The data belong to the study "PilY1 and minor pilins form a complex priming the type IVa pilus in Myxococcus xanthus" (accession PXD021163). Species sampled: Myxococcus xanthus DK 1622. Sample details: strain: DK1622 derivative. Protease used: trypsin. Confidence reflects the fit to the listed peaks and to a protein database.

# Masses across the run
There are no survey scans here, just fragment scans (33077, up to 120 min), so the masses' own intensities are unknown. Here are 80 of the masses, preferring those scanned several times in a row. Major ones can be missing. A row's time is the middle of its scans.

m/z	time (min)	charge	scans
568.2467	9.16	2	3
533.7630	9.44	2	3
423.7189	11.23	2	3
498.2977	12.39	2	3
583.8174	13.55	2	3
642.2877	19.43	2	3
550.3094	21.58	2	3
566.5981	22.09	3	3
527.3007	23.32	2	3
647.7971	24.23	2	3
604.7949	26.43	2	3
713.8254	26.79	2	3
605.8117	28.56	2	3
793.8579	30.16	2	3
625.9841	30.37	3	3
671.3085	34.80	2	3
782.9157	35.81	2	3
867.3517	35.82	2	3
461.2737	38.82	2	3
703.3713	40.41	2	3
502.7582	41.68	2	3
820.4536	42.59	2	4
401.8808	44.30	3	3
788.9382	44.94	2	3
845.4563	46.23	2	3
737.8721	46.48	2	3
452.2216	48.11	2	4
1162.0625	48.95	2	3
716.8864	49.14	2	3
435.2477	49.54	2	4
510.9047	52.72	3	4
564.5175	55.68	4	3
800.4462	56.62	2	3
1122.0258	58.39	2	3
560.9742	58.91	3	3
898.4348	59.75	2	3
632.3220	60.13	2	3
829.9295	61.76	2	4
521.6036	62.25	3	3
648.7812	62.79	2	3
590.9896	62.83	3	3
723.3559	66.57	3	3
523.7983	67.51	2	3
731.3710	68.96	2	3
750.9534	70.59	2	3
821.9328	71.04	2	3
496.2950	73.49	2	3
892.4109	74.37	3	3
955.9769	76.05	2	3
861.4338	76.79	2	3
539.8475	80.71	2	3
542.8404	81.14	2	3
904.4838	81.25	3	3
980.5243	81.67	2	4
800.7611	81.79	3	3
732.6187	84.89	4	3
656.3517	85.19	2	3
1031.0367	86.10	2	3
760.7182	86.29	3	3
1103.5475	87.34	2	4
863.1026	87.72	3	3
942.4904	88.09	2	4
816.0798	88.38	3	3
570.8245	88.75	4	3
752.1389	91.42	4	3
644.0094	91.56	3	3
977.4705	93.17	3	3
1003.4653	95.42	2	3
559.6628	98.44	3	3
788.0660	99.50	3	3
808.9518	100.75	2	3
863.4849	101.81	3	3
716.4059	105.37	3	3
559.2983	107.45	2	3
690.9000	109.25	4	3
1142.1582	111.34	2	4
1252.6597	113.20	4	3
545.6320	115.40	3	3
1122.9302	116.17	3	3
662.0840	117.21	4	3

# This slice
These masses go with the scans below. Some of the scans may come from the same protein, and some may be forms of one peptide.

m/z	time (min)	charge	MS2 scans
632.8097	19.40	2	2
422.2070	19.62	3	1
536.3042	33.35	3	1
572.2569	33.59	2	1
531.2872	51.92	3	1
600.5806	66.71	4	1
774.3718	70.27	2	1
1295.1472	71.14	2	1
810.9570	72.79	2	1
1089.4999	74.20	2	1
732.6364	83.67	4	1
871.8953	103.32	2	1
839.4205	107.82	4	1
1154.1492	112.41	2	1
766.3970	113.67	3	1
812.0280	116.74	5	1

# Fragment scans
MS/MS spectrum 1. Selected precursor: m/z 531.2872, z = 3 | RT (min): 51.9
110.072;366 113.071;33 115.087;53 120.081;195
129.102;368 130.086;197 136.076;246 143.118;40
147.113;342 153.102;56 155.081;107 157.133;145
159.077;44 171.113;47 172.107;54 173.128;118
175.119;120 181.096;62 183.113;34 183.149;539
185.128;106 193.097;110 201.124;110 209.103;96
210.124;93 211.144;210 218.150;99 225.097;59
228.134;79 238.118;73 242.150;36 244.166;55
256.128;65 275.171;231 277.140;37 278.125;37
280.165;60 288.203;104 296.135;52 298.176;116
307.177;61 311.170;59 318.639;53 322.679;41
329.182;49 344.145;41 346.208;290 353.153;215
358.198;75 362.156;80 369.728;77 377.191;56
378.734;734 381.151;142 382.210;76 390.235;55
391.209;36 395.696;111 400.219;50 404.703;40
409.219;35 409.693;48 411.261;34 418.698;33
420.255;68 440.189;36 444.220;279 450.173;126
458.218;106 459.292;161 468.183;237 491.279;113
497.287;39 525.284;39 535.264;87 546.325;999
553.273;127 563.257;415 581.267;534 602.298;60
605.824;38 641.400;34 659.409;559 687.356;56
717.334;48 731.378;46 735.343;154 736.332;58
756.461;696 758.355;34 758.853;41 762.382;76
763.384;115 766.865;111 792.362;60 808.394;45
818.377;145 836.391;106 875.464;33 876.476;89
Peptide: GDAHSLPGTPLSLAGAK
ID confidence: 99%
Close rivals: none in contention
Protein: Polyketide synthase (MXAN_4297, Q1D4F1)
Ion assignments:
110.072,H immonium
129.102,y1-H2O
130.086,y1-NH3
147.113,y1
155.081,int PG
157.133,int LA-CO
159.077,int GT
183.149,int LP-CO
185.128,int LA
201.124,y2-NH3
209.103,int AH
211.144,int LP
218.150,y2
225.097,int HS
238.118,int PGT-H2O
242.150,int LAG
256.128,int PGT
275.171,y3
278.125,int AHS-H2O
280.165,int SLP-H2O
296.135,int AHS
298.176,int SLP
329.182,y4-NH3
346.208,y4
369.728,y8-H2O++
378.734,y8++
381.151,b4
409.219,int AHSL
409.693,b9-H2O++
411.261,int PLSL
418.698,b9++
420.255,y9-H2O++
440.189,a5
450.173,b5-H2O
458.218,b10-H2O++
459.292,y5
468.183,b5
497.287,y11-H2O++
525.284,precursor-H2O+++
546.325,y6
553.273,a6
563.257,b6-H2O
581.267,b6
641.400,y7-H2O
659.409,y7
717.334,b8-H2O
735.343,b8
756.461,y8
808.394,a9
818.377,b9-H2O
836.391,b9

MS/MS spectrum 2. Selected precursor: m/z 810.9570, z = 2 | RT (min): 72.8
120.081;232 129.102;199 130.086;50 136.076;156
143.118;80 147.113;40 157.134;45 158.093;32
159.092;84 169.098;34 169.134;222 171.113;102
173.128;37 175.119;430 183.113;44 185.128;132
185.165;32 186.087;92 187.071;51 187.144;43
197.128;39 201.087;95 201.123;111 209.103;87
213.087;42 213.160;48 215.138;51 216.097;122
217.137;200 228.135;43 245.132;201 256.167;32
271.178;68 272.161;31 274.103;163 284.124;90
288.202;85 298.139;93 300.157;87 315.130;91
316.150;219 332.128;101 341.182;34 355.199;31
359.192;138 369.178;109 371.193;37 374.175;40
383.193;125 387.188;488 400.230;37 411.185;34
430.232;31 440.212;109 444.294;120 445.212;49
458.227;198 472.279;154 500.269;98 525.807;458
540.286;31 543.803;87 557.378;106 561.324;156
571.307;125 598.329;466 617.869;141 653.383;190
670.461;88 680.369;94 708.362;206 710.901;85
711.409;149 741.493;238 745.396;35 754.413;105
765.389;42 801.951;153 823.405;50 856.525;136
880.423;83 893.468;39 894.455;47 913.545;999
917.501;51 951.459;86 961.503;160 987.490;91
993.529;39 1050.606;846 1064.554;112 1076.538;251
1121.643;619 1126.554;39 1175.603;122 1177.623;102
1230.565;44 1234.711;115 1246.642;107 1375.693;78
Peptide: LSDALAHGDAILGVIR
ID confidence: 99%
Close rivals: none in contention
Protein: Polyketide synthase (MXAN_4297, Q1D4F1)
Ion assignments:
143.118,int LG-CO
157.134,int AL-CO
158.093,y1-NH3
171.113,int LG
173.128,a2
175.119,y1
183.113,b2-H2O
185.128,int AL
185.165,int VI-CO
187.071,int DA
201.123,b2
209.103,int AH
213.160,int VI
256.167,int ALA
271.178,y2-NH3
274.103,int SDA
288.202,y2
298.139,b3-H2O
300.157,int DAL
316.150,b3
359.192,a4
369.178,b4-H2O
371.193,int DALA
383.193,b8++
387.188,b4
444.294,y4
472.279,a5
500.269,b5
525.807,y10++
557.378,y5
561.324,y11++
571.307,b6
617.869,y12++
653.383,y13++
670.461,y6
680.369,a7
708.362,b7
710.901,y14++
741.493,y7
754.413,y15++
765.389,b8
801.951,precursor-H2O++
856.525,y8
880.423,b9
913.545,y9
951.459,b10
1050.606,y10
1121.643,y11
1177.623,b12
1234.711,y12

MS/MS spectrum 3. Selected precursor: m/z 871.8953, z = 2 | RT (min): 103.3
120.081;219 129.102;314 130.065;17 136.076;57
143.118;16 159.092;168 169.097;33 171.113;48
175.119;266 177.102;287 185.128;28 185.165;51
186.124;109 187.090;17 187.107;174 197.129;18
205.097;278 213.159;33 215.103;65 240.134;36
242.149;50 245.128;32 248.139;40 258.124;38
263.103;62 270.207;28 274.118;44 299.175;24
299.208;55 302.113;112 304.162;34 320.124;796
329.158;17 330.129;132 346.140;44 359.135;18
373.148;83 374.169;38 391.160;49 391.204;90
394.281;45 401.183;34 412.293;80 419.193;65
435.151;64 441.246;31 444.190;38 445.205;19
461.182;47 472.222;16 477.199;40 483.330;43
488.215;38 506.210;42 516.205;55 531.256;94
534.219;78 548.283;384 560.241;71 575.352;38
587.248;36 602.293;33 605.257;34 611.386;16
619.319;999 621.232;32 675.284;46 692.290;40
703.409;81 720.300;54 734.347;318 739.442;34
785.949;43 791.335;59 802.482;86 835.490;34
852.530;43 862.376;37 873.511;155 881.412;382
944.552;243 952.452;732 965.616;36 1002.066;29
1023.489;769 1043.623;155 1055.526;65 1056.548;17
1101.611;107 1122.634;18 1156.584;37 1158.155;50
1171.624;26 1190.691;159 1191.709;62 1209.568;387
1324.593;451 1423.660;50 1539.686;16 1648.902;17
Peptide: GFDVDWAAFDAPFER
ID confidence: 99%
Close rivals: none in contention
Protein: Polyketide synthase (MXAN_4297, Q1D4F1)
Ion assignments:
120.081,F immonium
159.092,W immonium
169.097,int AP
175.119,y1
177.102,a2
187.107,int DV-CO
205.097,b2
215.103,int DV
245.128,int PF
258.124,int WA
263.103,int FD
302.113,b3-H2O
304.162,y2
320.124,b3
329.158,int WAA
330.129,int DVD
373.148,int DWA
374.169,int PFE
401.183,b4-H2O
419.193,b4
444.190,int DWAA
445.205,int APFE
472.222,int VDWA
477.199,int FDVD
516.205,b5-H2O
531.256,y4-NH3
534.219,b5
548.283,y4
602.293,y5-NH3
619.319,y5
720.300,b6
734.347,y6
791.335,b7
862.376,b8
881.412,y7
952.452,y8
1023.489,y9
1209.568,y10
1324.593,y11
1423.660,y12

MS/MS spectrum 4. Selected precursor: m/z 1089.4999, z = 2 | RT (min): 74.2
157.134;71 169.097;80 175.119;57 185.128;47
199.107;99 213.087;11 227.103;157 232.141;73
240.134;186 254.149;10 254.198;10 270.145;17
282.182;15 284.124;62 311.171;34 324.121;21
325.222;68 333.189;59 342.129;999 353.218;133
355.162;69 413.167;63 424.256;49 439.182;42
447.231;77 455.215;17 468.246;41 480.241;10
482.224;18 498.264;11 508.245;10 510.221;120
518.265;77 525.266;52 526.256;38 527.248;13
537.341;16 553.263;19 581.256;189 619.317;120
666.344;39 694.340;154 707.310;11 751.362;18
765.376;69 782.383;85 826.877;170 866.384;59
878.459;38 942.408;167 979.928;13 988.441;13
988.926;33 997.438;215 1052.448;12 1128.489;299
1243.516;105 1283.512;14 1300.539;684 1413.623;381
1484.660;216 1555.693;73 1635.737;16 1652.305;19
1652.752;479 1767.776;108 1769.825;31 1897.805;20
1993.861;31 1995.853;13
Peptide: ALPEDPAALGDWC[Carbamidomethyl]YTANTGR
ID confidence: 99%
Close rivals: none in contention
Protein: Polyketide synthase (MXAN_4297, Q1D4F1)
Ion assignments:
157.134,a2
169.097,int PA
175.119,y1
185.128,b2
199.107,int PE-CO
213.087,int DP
227.103,int PE
232.141,y2
240.134,int PAA
282.182,b3
284.124,int DPA
324.121,int PED-H2O
333.189,y3
342.129,int PED
353.218,int PAAL
355.162,int DPAA
413.167,int EDPA
439.182,int PEDP
447.231,y4
455.215,int LPED
508.245,b5-H2O
510.221,int PEDPA
518.265,y5
525.266,int PAALGD
526.256,b5
581.256,int PEDPAA
619.317,y6
666.344,a7
694.340,b7
707.310,y12++
765.376,b8
782.383,y7
826.877,y15++
878.459,b9
942.408,y8
988.441,y18-H2O++
988.926,y18-NH3++
997.438,y18++
1128.489,y9
1243.516,y10
1283.512,y11-NH3
1300.539,y11
1413.623,y12
1484.660,y13
1555.693,y14
1635.737,y15-NH3
1652.752,y15
1767.776,y16
1993.861,y18

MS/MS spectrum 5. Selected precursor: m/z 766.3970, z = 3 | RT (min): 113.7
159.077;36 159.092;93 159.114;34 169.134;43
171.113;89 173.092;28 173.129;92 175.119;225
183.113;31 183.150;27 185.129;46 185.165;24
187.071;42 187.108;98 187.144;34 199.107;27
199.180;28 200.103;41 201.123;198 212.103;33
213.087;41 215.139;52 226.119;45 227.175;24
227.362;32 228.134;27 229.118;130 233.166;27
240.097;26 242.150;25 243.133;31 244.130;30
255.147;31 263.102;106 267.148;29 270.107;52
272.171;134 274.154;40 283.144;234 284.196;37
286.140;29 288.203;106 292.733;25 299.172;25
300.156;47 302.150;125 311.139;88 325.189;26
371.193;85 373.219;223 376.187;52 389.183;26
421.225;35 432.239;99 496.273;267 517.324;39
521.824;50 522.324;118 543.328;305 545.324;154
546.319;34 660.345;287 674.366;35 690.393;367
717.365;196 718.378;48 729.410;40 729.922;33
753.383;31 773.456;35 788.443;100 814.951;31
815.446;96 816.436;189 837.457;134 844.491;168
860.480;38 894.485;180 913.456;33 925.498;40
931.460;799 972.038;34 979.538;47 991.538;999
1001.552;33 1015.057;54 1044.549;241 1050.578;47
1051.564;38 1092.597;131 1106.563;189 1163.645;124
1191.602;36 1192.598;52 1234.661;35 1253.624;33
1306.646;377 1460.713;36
Peptide: RGAFIDGVDLFDPGFFGITPR
ID confidence: 99%
Close rivals: none in contention
Protein: Polyketide synthase (MXAN_4297, Q1D4F1)
Ion assignments:
171.113,int GI
175.119,y1
187.144,int IT-CO
199.107,int TP
201.123,int ID-CO
213.087,int DP
215.139,int IT
229.118,int ID
255.147,y2-NH3
263.102,int FD
270.107,int DPG
272.171,y2
286.140,int IDG
302.150,int PGF
373.219,y3
376.187,int FID
432.239,b4
496.273,y9++
517.324,a5
543.328,y5
545.324,b5
660.345,b6
690.393,y6
717.365,b7
788.443,a8
816.436,b8
837.457,y7
894.485,y8
913.456,b9-H2O
931.460,b9
991.538,y9
1044.549,b10
1106.563,y10
1191.602,b11
1192.598,b11 iso1
1253.624,y11
1306.646,b12
1460.713,b14

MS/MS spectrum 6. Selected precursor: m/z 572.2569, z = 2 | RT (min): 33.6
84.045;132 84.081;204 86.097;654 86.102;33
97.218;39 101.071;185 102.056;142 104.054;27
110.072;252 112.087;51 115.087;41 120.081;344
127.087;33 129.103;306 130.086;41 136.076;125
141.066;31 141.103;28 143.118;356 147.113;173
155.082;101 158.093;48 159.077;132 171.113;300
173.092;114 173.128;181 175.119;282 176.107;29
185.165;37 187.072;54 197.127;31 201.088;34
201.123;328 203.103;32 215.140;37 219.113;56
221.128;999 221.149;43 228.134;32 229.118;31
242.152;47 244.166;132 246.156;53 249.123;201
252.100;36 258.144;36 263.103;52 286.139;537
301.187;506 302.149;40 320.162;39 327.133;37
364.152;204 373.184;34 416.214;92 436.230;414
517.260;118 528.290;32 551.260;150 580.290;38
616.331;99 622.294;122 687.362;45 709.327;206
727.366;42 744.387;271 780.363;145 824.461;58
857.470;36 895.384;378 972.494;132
Peptide: TFDASADGFGR
ID confidence: 99%
Close rivals: none in contention
Protein: Polyketide synthase (MXAN_4297, Q1D4F1)
Ion assignments:
112.087,R-NH3 immonium
120.081,F immonium
158.093,y1-NH3
175.119,y1
221.128,a2
249.123,b2
364.152,b3
436.230,y4
551.260,y5
622.294,y6
709.327,y7
780.363,y8
895.384,y9
Probably co-isolated: VADLGAVTDGPK, 2+, precursor 571.81. Ions: y1 147.113, b2 171.113, y2 244.166, b3 286.139, y3 301.187, y4 416.214, y5 517.260, y6 616.331, y7 687.362, y8 744.387, y9 857.470, y10 972.494

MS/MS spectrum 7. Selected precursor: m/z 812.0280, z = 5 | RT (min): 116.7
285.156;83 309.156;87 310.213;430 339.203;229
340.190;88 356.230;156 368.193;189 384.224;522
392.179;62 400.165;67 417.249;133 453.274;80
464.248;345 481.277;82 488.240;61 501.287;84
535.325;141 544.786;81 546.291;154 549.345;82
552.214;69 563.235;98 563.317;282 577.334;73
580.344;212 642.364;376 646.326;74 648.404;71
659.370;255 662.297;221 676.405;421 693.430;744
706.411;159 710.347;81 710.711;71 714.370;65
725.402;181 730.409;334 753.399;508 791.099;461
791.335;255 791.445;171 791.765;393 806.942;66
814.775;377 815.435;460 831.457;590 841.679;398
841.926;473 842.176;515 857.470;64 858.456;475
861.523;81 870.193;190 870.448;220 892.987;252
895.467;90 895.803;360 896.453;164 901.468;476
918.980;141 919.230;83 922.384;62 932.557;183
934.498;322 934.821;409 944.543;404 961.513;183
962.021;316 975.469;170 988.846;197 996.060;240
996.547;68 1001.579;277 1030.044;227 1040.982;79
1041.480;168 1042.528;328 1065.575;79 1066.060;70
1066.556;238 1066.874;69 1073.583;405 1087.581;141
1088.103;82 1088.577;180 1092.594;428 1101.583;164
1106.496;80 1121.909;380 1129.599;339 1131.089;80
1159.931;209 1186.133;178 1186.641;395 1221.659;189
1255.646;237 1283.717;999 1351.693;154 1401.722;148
Peptide: VLGNPVLPAAC[Carbamidomethyl]YVEMALGAAHHATSGGKPLELTAIELER
ID confidence: 99%
Close rivals: none in contention
Protein: Polyketide synthase (MXAN_4297, Q1D4F1)
Ion assignments:
285.156,int LGN
310.213,int PVL
356.230,a4
368.193,int GNPV
384.224,b4
392.179,int YVE
400.165,int PAAC[Carbamidomethyl]
417.249,y3
453.274,int PLEL
464.248,b5-NH3
481.277,b5
546.291,y4
552.214,int C[Carbamidomethyl]YVE
563.317,b6-NH3
580.344,b6
642.364,y11++
659.370,y5
662.297,int PAAC[Carbamidomethyl]YV
676.405,b7-NH3
693.430,b7
706.411,y12++
710.711,y20+++
730.409,y6
753.399,y22+++
791.099,y23+++
806.942,y15++
814.775,y24+++
831.457,y7
857.470,y16++
858.456,y25+++
861.523,b9
892.987,y17++
901.468,y26+++
932.557,b10
934.498,y27+++
944.543,y8
961.513,y18++
962.021,y18++ iso1
988.846,y28+++
1030.044,y19++
1065.575,y20++
1073.583,y9
1092.594,b11
1121.909,y32+++
1129.599,y22++
1186.133,y23++
1186.641,y23++ iso1
1221.659,y24++
1255.646,b12
1283.717,y11
1351.693,y26++

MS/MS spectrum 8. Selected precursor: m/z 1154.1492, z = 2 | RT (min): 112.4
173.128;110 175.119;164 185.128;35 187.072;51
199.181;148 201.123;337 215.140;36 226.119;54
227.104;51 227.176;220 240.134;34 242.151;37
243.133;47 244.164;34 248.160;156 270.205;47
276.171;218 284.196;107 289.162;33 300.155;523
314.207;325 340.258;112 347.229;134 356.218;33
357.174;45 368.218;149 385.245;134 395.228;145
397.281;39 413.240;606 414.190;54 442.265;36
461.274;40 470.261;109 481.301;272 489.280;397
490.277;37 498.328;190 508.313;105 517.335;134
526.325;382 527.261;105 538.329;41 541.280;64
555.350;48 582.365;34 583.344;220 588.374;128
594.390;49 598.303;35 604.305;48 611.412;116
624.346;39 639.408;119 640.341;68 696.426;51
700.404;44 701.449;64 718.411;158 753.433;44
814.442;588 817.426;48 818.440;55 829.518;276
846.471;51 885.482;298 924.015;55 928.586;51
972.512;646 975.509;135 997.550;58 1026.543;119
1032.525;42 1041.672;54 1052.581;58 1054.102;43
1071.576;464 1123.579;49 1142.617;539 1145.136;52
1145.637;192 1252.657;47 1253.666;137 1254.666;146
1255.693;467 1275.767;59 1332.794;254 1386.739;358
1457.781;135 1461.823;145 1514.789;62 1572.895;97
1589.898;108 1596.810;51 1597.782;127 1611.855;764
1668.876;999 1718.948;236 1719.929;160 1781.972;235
Peptide: LIGELLGPGAMLAVSAPLDTVNR
ID confidence: 90%
Close rivals: none in contention
Protein: Polyketide synthase (MXAN_4297, Q1D4F1)
Ion assignments:
173.128,int TV-CO
175.119,y1
185.128,int LA
187.072,int GE
199.181,a2
201.123,int TV
215.140,int EL-CO
226.119,int PGA
227.176,b2
243.133,int EL
284.196,b3
289.162,y2
300.155,int IGE
356.218,int ELL
385.245,a4
395.228,b4-H2O
413.240,b4
489.280,y4
498.328,a5
508.313,b5-H2O
526.325,b5
541.280,int PGAMLA
604.305,y5
611.412,a6
639.408,b6
696.426,b7
814.442,y7
885.482,y8
972.512,y9
1052.581,b11
1071.576,y10
1142.617,y11
1145.136,precursor-H2O++
1145.637,precursor-NH3++
1255.693,y12
1386.739,y13
1457.781,y14
1514.789,y15
1572.895,b17-H2O
1611.855,y16
1668.876,y17
1781.972,y18

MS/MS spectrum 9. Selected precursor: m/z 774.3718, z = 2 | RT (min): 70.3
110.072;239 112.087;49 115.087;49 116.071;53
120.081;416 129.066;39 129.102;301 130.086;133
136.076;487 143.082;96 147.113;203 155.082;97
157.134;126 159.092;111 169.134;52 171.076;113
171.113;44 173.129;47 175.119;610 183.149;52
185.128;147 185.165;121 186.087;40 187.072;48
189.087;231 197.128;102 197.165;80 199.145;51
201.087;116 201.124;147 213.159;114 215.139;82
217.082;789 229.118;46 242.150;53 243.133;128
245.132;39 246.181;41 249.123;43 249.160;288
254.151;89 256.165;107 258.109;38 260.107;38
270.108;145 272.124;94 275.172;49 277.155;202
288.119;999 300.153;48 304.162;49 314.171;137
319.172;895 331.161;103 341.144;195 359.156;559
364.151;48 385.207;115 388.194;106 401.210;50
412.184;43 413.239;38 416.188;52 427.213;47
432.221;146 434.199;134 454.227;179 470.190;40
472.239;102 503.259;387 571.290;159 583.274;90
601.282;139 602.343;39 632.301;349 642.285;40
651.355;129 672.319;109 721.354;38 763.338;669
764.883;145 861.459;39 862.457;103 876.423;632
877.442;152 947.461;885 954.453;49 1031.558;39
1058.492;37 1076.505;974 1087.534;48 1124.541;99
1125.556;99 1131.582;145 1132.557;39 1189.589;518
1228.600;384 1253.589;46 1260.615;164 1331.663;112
Peptide: SEAALEALMEAQER
ID confidence: 99%
Close rivals: none in contention
Protein: Polyketide synthase (MXAN_4297, Q1D4F1)
Ion assignments:
112.087,R-NH3 immonium
115.087,int AA-CO
143.082,int AA
157.134,int AL-CO
175.119,y1
185.128,int AL
189.087,a2
201.087,int EA
215.139,int LE-CO
217.082,b2
243.133,int LE
245.132,int LM
256.165,int AAL
258.109,int QE
270.108,b3-H2O
272.124,int EAA
288.119,b3
304.162,y2
314.171,int ALE
331.161,a4
341.144,b4-H2O
359.156,b4
385.207,int EAAL
432.221,y3
454.227,b5-H2O
472.239,b5
503.259,y4
583.274,b6-H2O
601.282,b6
632.301,y5
672.319,b7
763.338,y6
876.423,y7
947.461,y8
1058.492,y9-H2O
1076.505,y9
1189.589,y10
1260.615,y11
1331.663,y12

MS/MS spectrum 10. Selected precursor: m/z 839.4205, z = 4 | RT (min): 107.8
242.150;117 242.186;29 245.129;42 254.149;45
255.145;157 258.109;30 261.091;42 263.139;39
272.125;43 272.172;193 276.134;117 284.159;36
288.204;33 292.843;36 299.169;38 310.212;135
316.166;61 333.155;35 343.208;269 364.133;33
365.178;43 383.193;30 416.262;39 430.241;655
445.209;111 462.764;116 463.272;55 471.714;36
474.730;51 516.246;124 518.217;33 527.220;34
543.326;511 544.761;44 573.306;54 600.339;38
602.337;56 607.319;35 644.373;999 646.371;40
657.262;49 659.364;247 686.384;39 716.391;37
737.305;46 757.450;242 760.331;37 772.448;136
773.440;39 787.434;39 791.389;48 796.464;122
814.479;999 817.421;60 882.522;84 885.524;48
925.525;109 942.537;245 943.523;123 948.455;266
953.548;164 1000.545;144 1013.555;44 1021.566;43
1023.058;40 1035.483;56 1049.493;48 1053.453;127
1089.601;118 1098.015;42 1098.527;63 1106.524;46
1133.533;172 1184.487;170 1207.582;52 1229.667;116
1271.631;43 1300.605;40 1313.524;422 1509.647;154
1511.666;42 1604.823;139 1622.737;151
Peptide: MSYAFHSTQMEPVLKPFAEAFQGLTLSAPR
ID confidence: 99%
Close rivals: none in contention
Protein: Polyketide synthase (MXAN_4297, Q1D4F1)
Ion assignments:
242.186,int LK
245.129,int PF
255.145,y2-NH3
261.091,int ME
272.125,int AEA
272.172,y2
276.134,int FQ
299.169,int QGL
310.212,int PVL
316.166,int PFA
333.155,int FQG
343.208,y3
364.133,b3-H2O
430.241,y4
445.209,int PFAE
462.764,y9-H2O++
516.246,int PFAEA
518.217,b9-H2O++
527.220,b9++
543.326,y5
644.373,y6
657.262,b11++
737.305,b6
757.450,y7
796.464,y8-H2O
814.479,y8
925.525,y9-NH3
942.537,y9
1021.566,y19++
1053.453,b9
1089.601,y10
1098.015,b19++
1133.533,b20++
1184.487,b10
1313.524,b11
1509.647,b13
1604.823,y15
1622.737,b14
Probably co-isolated: LQVEHPVTELTTGLDLIGWQLR, 3+, precursor 840.13. Ions: b2 242.150, y2 288.204, y3 416.262, y4 602.337, b5 607.319, y5 659.364, y6 772.448, y7 885.524

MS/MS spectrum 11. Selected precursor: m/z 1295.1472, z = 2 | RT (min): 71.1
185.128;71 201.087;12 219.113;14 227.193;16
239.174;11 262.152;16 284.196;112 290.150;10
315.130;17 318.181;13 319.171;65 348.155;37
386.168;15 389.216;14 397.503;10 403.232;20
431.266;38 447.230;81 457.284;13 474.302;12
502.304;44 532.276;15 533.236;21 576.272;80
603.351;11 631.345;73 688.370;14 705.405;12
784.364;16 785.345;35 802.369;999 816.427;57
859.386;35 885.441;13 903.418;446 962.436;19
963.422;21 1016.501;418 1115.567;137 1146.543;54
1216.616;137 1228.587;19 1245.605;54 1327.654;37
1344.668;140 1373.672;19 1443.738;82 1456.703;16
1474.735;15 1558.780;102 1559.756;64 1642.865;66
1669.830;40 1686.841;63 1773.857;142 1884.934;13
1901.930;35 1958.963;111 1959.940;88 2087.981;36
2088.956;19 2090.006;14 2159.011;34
Peptide: ALVFAEGQSQDVQTVLTPEEQGSR
ID confidence: 99%
Close rivals: none in contention
Protein: Polyketide synthase (MXAN_4297, Q1D4F1)
Ion assignments:
185.128,b2
201.087,int AE
219.113,int FA
262.152,y2
284.196,b3
315.130,int EGQ
318.181,int VFA
319.171,y3
348.155,int FAE
386.168,int AEGQ
431.266,b4
447.230,y4
502.304,b5
576.272,y5
603.351,a6
631.345,b6
688.370,b7
784.364,y7-H2O
785.345,y7-NH3
802.369,y7
816.427,b8
885.441,b9-H2O
903.418,y8
1016.501,y9
1115.567,y10
1146.543,b11
1216.616,y11
1228.587,b12-NH3
1245.605,b12
1327.654,y12-NH3
1344.668,y12
1373.672,b13
1443.738,y13
1456.703,b14-H2O
1474.735,b14
1558.780,y14
1669.830,b16-NH3
1686.841,b16
1773.857,y16
1901.930,y17
1958.963,y18
2087.981,y19
2159.011,y20

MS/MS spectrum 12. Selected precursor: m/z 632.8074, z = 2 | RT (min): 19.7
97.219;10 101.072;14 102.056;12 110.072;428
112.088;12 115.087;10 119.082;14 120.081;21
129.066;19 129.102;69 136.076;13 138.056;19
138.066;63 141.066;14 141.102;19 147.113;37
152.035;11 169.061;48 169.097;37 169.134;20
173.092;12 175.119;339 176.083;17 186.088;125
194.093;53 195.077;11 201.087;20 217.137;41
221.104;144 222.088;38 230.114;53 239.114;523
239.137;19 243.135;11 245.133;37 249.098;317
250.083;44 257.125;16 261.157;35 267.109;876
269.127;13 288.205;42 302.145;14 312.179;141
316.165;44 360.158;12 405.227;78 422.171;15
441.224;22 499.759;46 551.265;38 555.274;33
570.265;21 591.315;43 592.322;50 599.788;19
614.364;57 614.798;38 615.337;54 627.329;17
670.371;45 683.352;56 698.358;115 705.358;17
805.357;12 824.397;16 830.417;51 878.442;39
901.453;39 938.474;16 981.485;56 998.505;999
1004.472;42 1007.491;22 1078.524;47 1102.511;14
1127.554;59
Peptide: HEPAFIEEHR
ID confidence: 99%
Close rivals: none in contention
Protein: Polyketide synthase (MXAN_4297, Q1D4F1)
Ion assignments:
102.056,E immonium
110.072,H immonium
112.088,R-NH3 immonium
120.081,F immonium
141.102,int PA-CO
169.097,int PA
175.119,y1
239.114,a2
243.135,int IE
249.098,b2-H2O
267.109,b2
312.179,y2
316.165,int PAF
441.224,y3
499.759,y8++
555.274,y9-H2O++
570.265,y4
683.352,y5
824.397,b7
830.417,y6
901.453,y7
981.485,y8-NH3
998.505,y8
1127.554,y9

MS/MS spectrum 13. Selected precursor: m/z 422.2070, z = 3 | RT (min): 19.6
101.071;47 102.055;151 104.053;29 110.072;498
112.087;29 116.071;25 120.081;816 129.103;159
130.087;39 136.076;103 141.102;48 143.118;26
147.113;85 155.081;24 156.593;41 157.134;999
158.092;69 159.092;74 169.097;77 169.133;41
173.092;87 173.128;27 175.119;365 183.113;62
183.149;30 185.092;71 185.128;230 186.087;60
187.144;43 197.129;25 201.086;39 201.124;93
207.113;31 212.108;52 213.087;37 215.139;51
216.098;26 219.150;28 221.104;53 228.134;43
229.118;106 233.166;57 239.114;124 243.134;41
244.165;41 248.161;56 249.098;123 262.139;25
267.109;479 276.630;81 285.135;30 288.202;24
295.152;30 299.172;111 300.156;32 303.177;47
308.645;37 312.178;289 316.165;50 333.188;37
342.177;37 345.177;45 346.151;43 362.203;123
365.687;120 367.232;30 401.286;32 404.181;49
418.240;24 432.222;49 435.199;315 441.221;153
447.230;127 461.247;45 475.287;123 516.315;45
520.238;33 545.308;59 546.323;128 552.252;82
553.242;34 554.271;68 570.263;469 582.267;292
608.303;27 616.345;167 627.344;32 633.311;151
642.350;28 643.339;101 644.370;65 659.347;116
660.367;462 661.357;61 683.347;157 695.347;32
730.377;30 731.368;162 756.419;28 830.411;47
The same neutral mass as scan 12, in a different charge state and at about the same time. The peaks in common include scan 12's b2, y1, y2, y3, y4, y5 and y6.
Peptide: HEPAFIEEHR
ID confidence: 99%
Close rivals: none in contention
Protein: Polyketide synthase (MXAN_4297, Q1D4F1)
Ion assignments:
102.055,E immonium
110.072,H immonium
112.087,R-NH3 immonium
120.081,F immonium
141.102,int PA-CO
156.593,y2++
158.092,y1-NH3
169.097,int PA
175.119,y1
212.108,y3-H2O++
215.139,int IE-CO
239.114,a2
243.134,int IE
249.098,b2-H2O
267.109,b2
276.630,y4-H2O++
295.152,y2-NH3
312.178,y2
316.165,int PAF
342.177,y5++
346.151,b3-H2O
435.199,b4
441.221,y3
552.252,y4-H2O
554.271,a5
570.263,y4
582.267,b5
683.347,y5
695.347,b6
830.411,y6
Probably co-isolated: ALNALNTK, 2+, precursor 422.75. Ions: y1 147.113, b2 185.128, y2 248.161, b3 299.172, y3 362.203, y4 475.287, y5 546.323, y6 660.367

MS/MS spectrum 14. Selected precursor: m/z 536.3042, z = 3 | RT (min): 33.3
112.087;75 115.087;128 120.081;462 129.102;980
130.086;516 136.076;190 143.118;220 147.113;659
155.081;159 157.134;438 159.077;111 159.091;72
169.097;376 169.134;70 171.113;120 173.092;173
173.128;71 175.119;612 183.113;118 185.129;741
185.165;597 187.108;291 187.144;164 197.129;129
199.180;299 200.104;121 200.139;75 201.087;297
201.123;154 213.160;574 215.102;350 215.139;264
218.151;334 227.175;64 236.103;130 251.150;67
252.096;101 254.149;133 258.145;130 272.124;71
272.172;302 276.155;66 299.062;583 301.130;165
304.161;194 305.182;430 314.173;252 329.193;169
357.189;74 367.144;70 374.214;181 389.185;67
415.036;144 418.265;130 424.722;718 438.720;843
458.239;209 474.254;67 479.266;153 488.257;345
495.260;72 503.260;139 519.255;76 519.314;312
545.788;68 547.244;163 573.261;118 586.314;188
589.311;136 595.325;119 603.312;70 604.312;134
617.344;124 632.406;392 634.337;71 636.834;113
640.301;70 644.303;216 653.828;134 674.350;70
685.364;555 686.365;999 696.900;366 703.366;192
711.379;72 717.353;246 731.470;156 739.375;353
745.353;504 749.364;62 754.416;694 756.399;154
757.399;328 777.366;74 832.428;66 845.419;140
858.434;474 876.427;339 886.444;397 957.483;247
Peptide: VDAERPAHVLTLSAK
ID confidence: 99%
Close rivals: none in contention
Protein: Polyketide synthase (MXAN_4297, Q1D4F1)
Ion assignments:
112.087,R-NH3 immonium
129.102,y1-H2O
130.086,y1-NH3
147.113,y1
187.108,a2
200.139,y2-H2O
201.123,y2-NH3
215.102,b2
218.151,y2
258.145,a3
305.182,y3
357.189,int AER
418.265,y4
438.720,b8++
488.257,b9++
519.314,y5
586.314,b11-H2O++
595.325,b11++
632.406,y6
686.365,b13-H2O++
696.900,y13++
711.379,a7
731.470,y7
739.375,b7
754.416,y14++
858.434,b8-H2O
876.427,b8
957.483,b9-H2O

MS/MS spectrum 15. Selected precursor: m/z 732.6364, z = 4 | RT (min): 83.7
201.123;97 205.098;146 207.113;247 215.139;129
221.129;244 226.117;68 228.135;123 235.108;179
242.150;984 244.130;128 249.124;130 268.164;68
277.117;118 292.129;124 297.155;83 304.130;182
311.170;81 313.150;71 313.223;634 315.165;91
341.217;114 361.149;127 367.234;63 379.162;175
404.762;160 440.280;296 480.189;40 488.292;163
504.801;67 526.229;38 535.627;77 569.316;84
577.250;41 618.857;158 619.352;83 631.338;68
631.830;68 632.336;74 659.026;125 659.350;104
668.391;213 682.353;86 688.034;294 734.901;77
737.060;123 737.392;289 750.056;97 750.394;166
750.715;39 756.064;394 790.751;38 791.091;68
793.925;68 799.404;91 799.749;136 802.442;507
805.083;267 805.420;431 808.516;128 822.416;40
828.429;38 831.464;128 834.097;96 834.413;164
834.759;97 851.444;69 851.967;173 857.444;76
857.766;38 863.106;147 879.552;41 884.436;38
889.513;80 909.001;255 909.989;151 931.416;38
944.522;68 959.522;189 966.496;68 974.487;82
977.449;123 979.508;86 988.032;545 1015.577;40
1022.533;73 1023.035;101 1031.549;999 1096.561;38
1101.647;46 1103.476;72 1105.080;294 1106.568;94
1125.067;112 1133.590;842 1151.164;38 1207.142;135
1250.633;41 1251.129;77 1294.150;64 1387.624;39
Peptide: IAGVSSFGFSGTNVHMVVEEAPVLARPR
ID confidence: 99%
Close rivals: none in contention
Protein: Polyketide synthase (MXAN_4297, Q1D4F1)
Ion assignments:
205.098,int FG
207.113,int SF-CO
226.117,int GVS-H2O
228.135,int AGV
235.108,int SF
242.150,b3
244.130,int GVS
268.164,int APV
292.129,int SFG
297.155,int TNV-H2O
313.223,a4
315.165,int TNV
341.217,b4
379.162,int SSFG
404.762,y7++
440.280,y8++
504.801,y9++
618.857,y11++
659.026,y18+++
668.391,y12++
688.034,y19+++
737.060,y20+++
737.392,y20+++ iso1
756.064,y21+++
793.925,y14-NH3++
802.442,y14++
805.083,y22+++
805.420,y22+++ iso1
808.516,y7
834.097,y23+++
851.967,y15++
863.106,y24+++
879.552,y8
909.001,y16++
959.522,y17++
988.032,y18++
1022.533,y19-H2O++
1023.035,y19-NH3++
1031.549,y19++
1096.561,y20-NH3++
1105.080,y20++
1133.590,y21++
1250.633,b25++
1251.129,b25++ iso1
1294.150,y24++

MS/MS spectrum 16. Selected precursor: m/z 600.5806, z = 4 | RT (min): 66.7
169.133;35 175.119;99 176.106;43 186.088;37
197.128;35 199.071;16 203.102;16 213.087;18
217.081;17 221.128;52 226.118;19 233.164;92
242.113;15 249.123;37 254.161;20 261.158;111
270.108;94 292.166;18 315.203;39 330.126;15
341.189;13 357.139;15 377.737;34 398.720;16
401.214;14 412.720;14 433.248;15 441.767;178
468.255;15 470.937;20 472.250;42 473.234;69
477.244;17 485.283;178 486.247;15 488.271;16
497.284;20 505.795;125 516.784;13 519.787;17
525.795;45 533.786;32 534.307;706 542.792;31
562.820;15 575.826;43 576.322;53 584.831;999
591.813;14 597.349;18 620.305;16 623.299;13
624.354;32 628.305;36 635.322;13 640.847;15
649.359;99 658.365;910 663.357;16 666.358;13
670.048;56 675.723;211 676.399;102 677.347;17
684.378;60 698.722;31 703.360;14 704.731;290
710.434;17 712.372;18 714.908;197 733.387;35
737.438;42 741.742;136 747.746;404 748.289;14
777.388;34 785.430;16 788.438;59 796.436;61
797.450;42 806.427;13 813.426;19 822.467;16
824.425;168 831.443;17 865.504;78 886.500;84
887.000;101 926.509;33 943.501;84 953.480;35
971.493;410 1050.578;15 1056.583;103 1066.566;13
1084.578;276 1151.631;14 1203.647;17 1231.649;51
Peptide: GTESPRPVFLFTGQGALRPGVGR
ID confidence: 99%
Close rivals: none in contention
Protein: Polyketide synthase (MXAN_4297, Q1D4F1)
Ion assignments:
169.133,int PV-CO
175.119,y1
186.088,int GQ
197.128,int PV
199.071,int ES-H2O
217.081,int ES
221.128,int FT-CO
233.164,int FL-CO
249.123,int FT
254.161,int PR
261.158,int FL
270.108,b3-H2O
357.139,b4-H2O
377.737,y7++
412.720,b8++
441.767,y9++
468.255,y5-NH3
477.244,b9-H2O++
485.283,y5
486.247,b9++
497.284,y10-NH3++
505.795,y10++
525.795,y11-NH3++
533.786,b10-H2O++
534.307,y11++
542.792,b10++
575.826,y12-H2O++
576.322,y12-NH3++
584.831,y12++
597.349,int PRPVF
624.354,y6-NH3
628.305,b6
649.359,y13-H2O++
658.365,y13++
675.723,y19+++
704.731,y20+++
710.434,int PRPVFL
714.908,y14++
737.438,y7-NH3
747.746,y21+++
788.438,y15++
796.436,a8
824.425,b8
865.504,y9-NH3
886.500,y17++
887.000,y17++ iso1
943.501,a9
953.480,b9-H2O
971.493,b9
1050.578,y11-NH3
1056.583,a10
1066.566,b10-H2O
1084.578,b10
1151.631,y12-NH3
1203.647,a11
1231.649,b11

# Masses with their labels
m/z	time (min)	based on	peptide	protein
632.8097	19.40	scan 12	HEPAFIEEHR	Polyketide synthase (Q1D4F1)
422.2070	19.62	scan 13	HEPAFIEEHR	Polyketide synthase (Q1D4F1)
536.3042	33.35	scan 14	VDAERPAHVLTLSAK	Polyketide synthase (Q1D4F1)
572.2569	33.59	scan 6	TFDASADGFGR	Polyketide synthase (Q1D4F1)
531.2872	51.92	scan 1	GDAHSLPGTPLSLAGAK	Polyketide synthase (Q1D4F1)
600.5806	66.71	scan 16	GTESPRPVFLFTGQGALRPGVGR	Polyketide synthase (Q1D4F1)
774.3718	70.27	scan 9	SEAALEALMEAQER	Polyketide synthase (Q1D4F1)
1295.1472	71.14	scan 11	ALVFAEGQSQDVQTVLTPEEQGSR	Polyketide synthase (Q1D4F1)
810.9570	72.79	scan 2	LSDALAHGDAILGVIR	Polyketide synthase (Q1D4F1)
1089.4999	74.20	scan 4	ALPEDPAALGDWC[Carbamidomethyl]YTANTGR	Polyketide synthase (Q1D4F1)
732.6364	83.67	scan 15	IAGVSSFGFSGTNVHMVVEEAPVLARPR	Polyketide synthase (Q1D4F1)
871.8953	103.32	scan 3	GFDVDWAAFDAPFER	Polyketide synthase (Q1D4F1)
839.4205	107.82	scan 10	MSYAFHSTQMEPVLKPFAEAFQGLTLSAPR	Polyketide synthase (Q1D4F1)
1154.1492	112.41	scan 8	LIGELLGPGAMLAVSAPLDTVNR	Polyketide synthase (Q1D4F1)
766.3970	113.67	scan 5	RGAFIDGVDLFDPGFFGITPR	Polyketide synthase (Q1D4F1)
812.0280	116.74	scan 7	VLGNPVLPAAC[Carbamidomethyl]YVEMALGAAHHATSGGKPLELTAIELER	Polyketide synthase (Q1D4F1)

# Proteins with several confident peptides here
- Scans 1, 2, 3, 4, 5, 6, 7, 8, 9, 10, 11, 12, 13, 14, 15 and 16: 15 peptides of Polyketide synthase (MXAN_4297, Q1D4F1). These scans cover residues 93-113, 255-265, 277-292, 436-512, 550-572, 676-698, 746-775, 871-885, 922-938 and 949-1021 of its 1829 residues.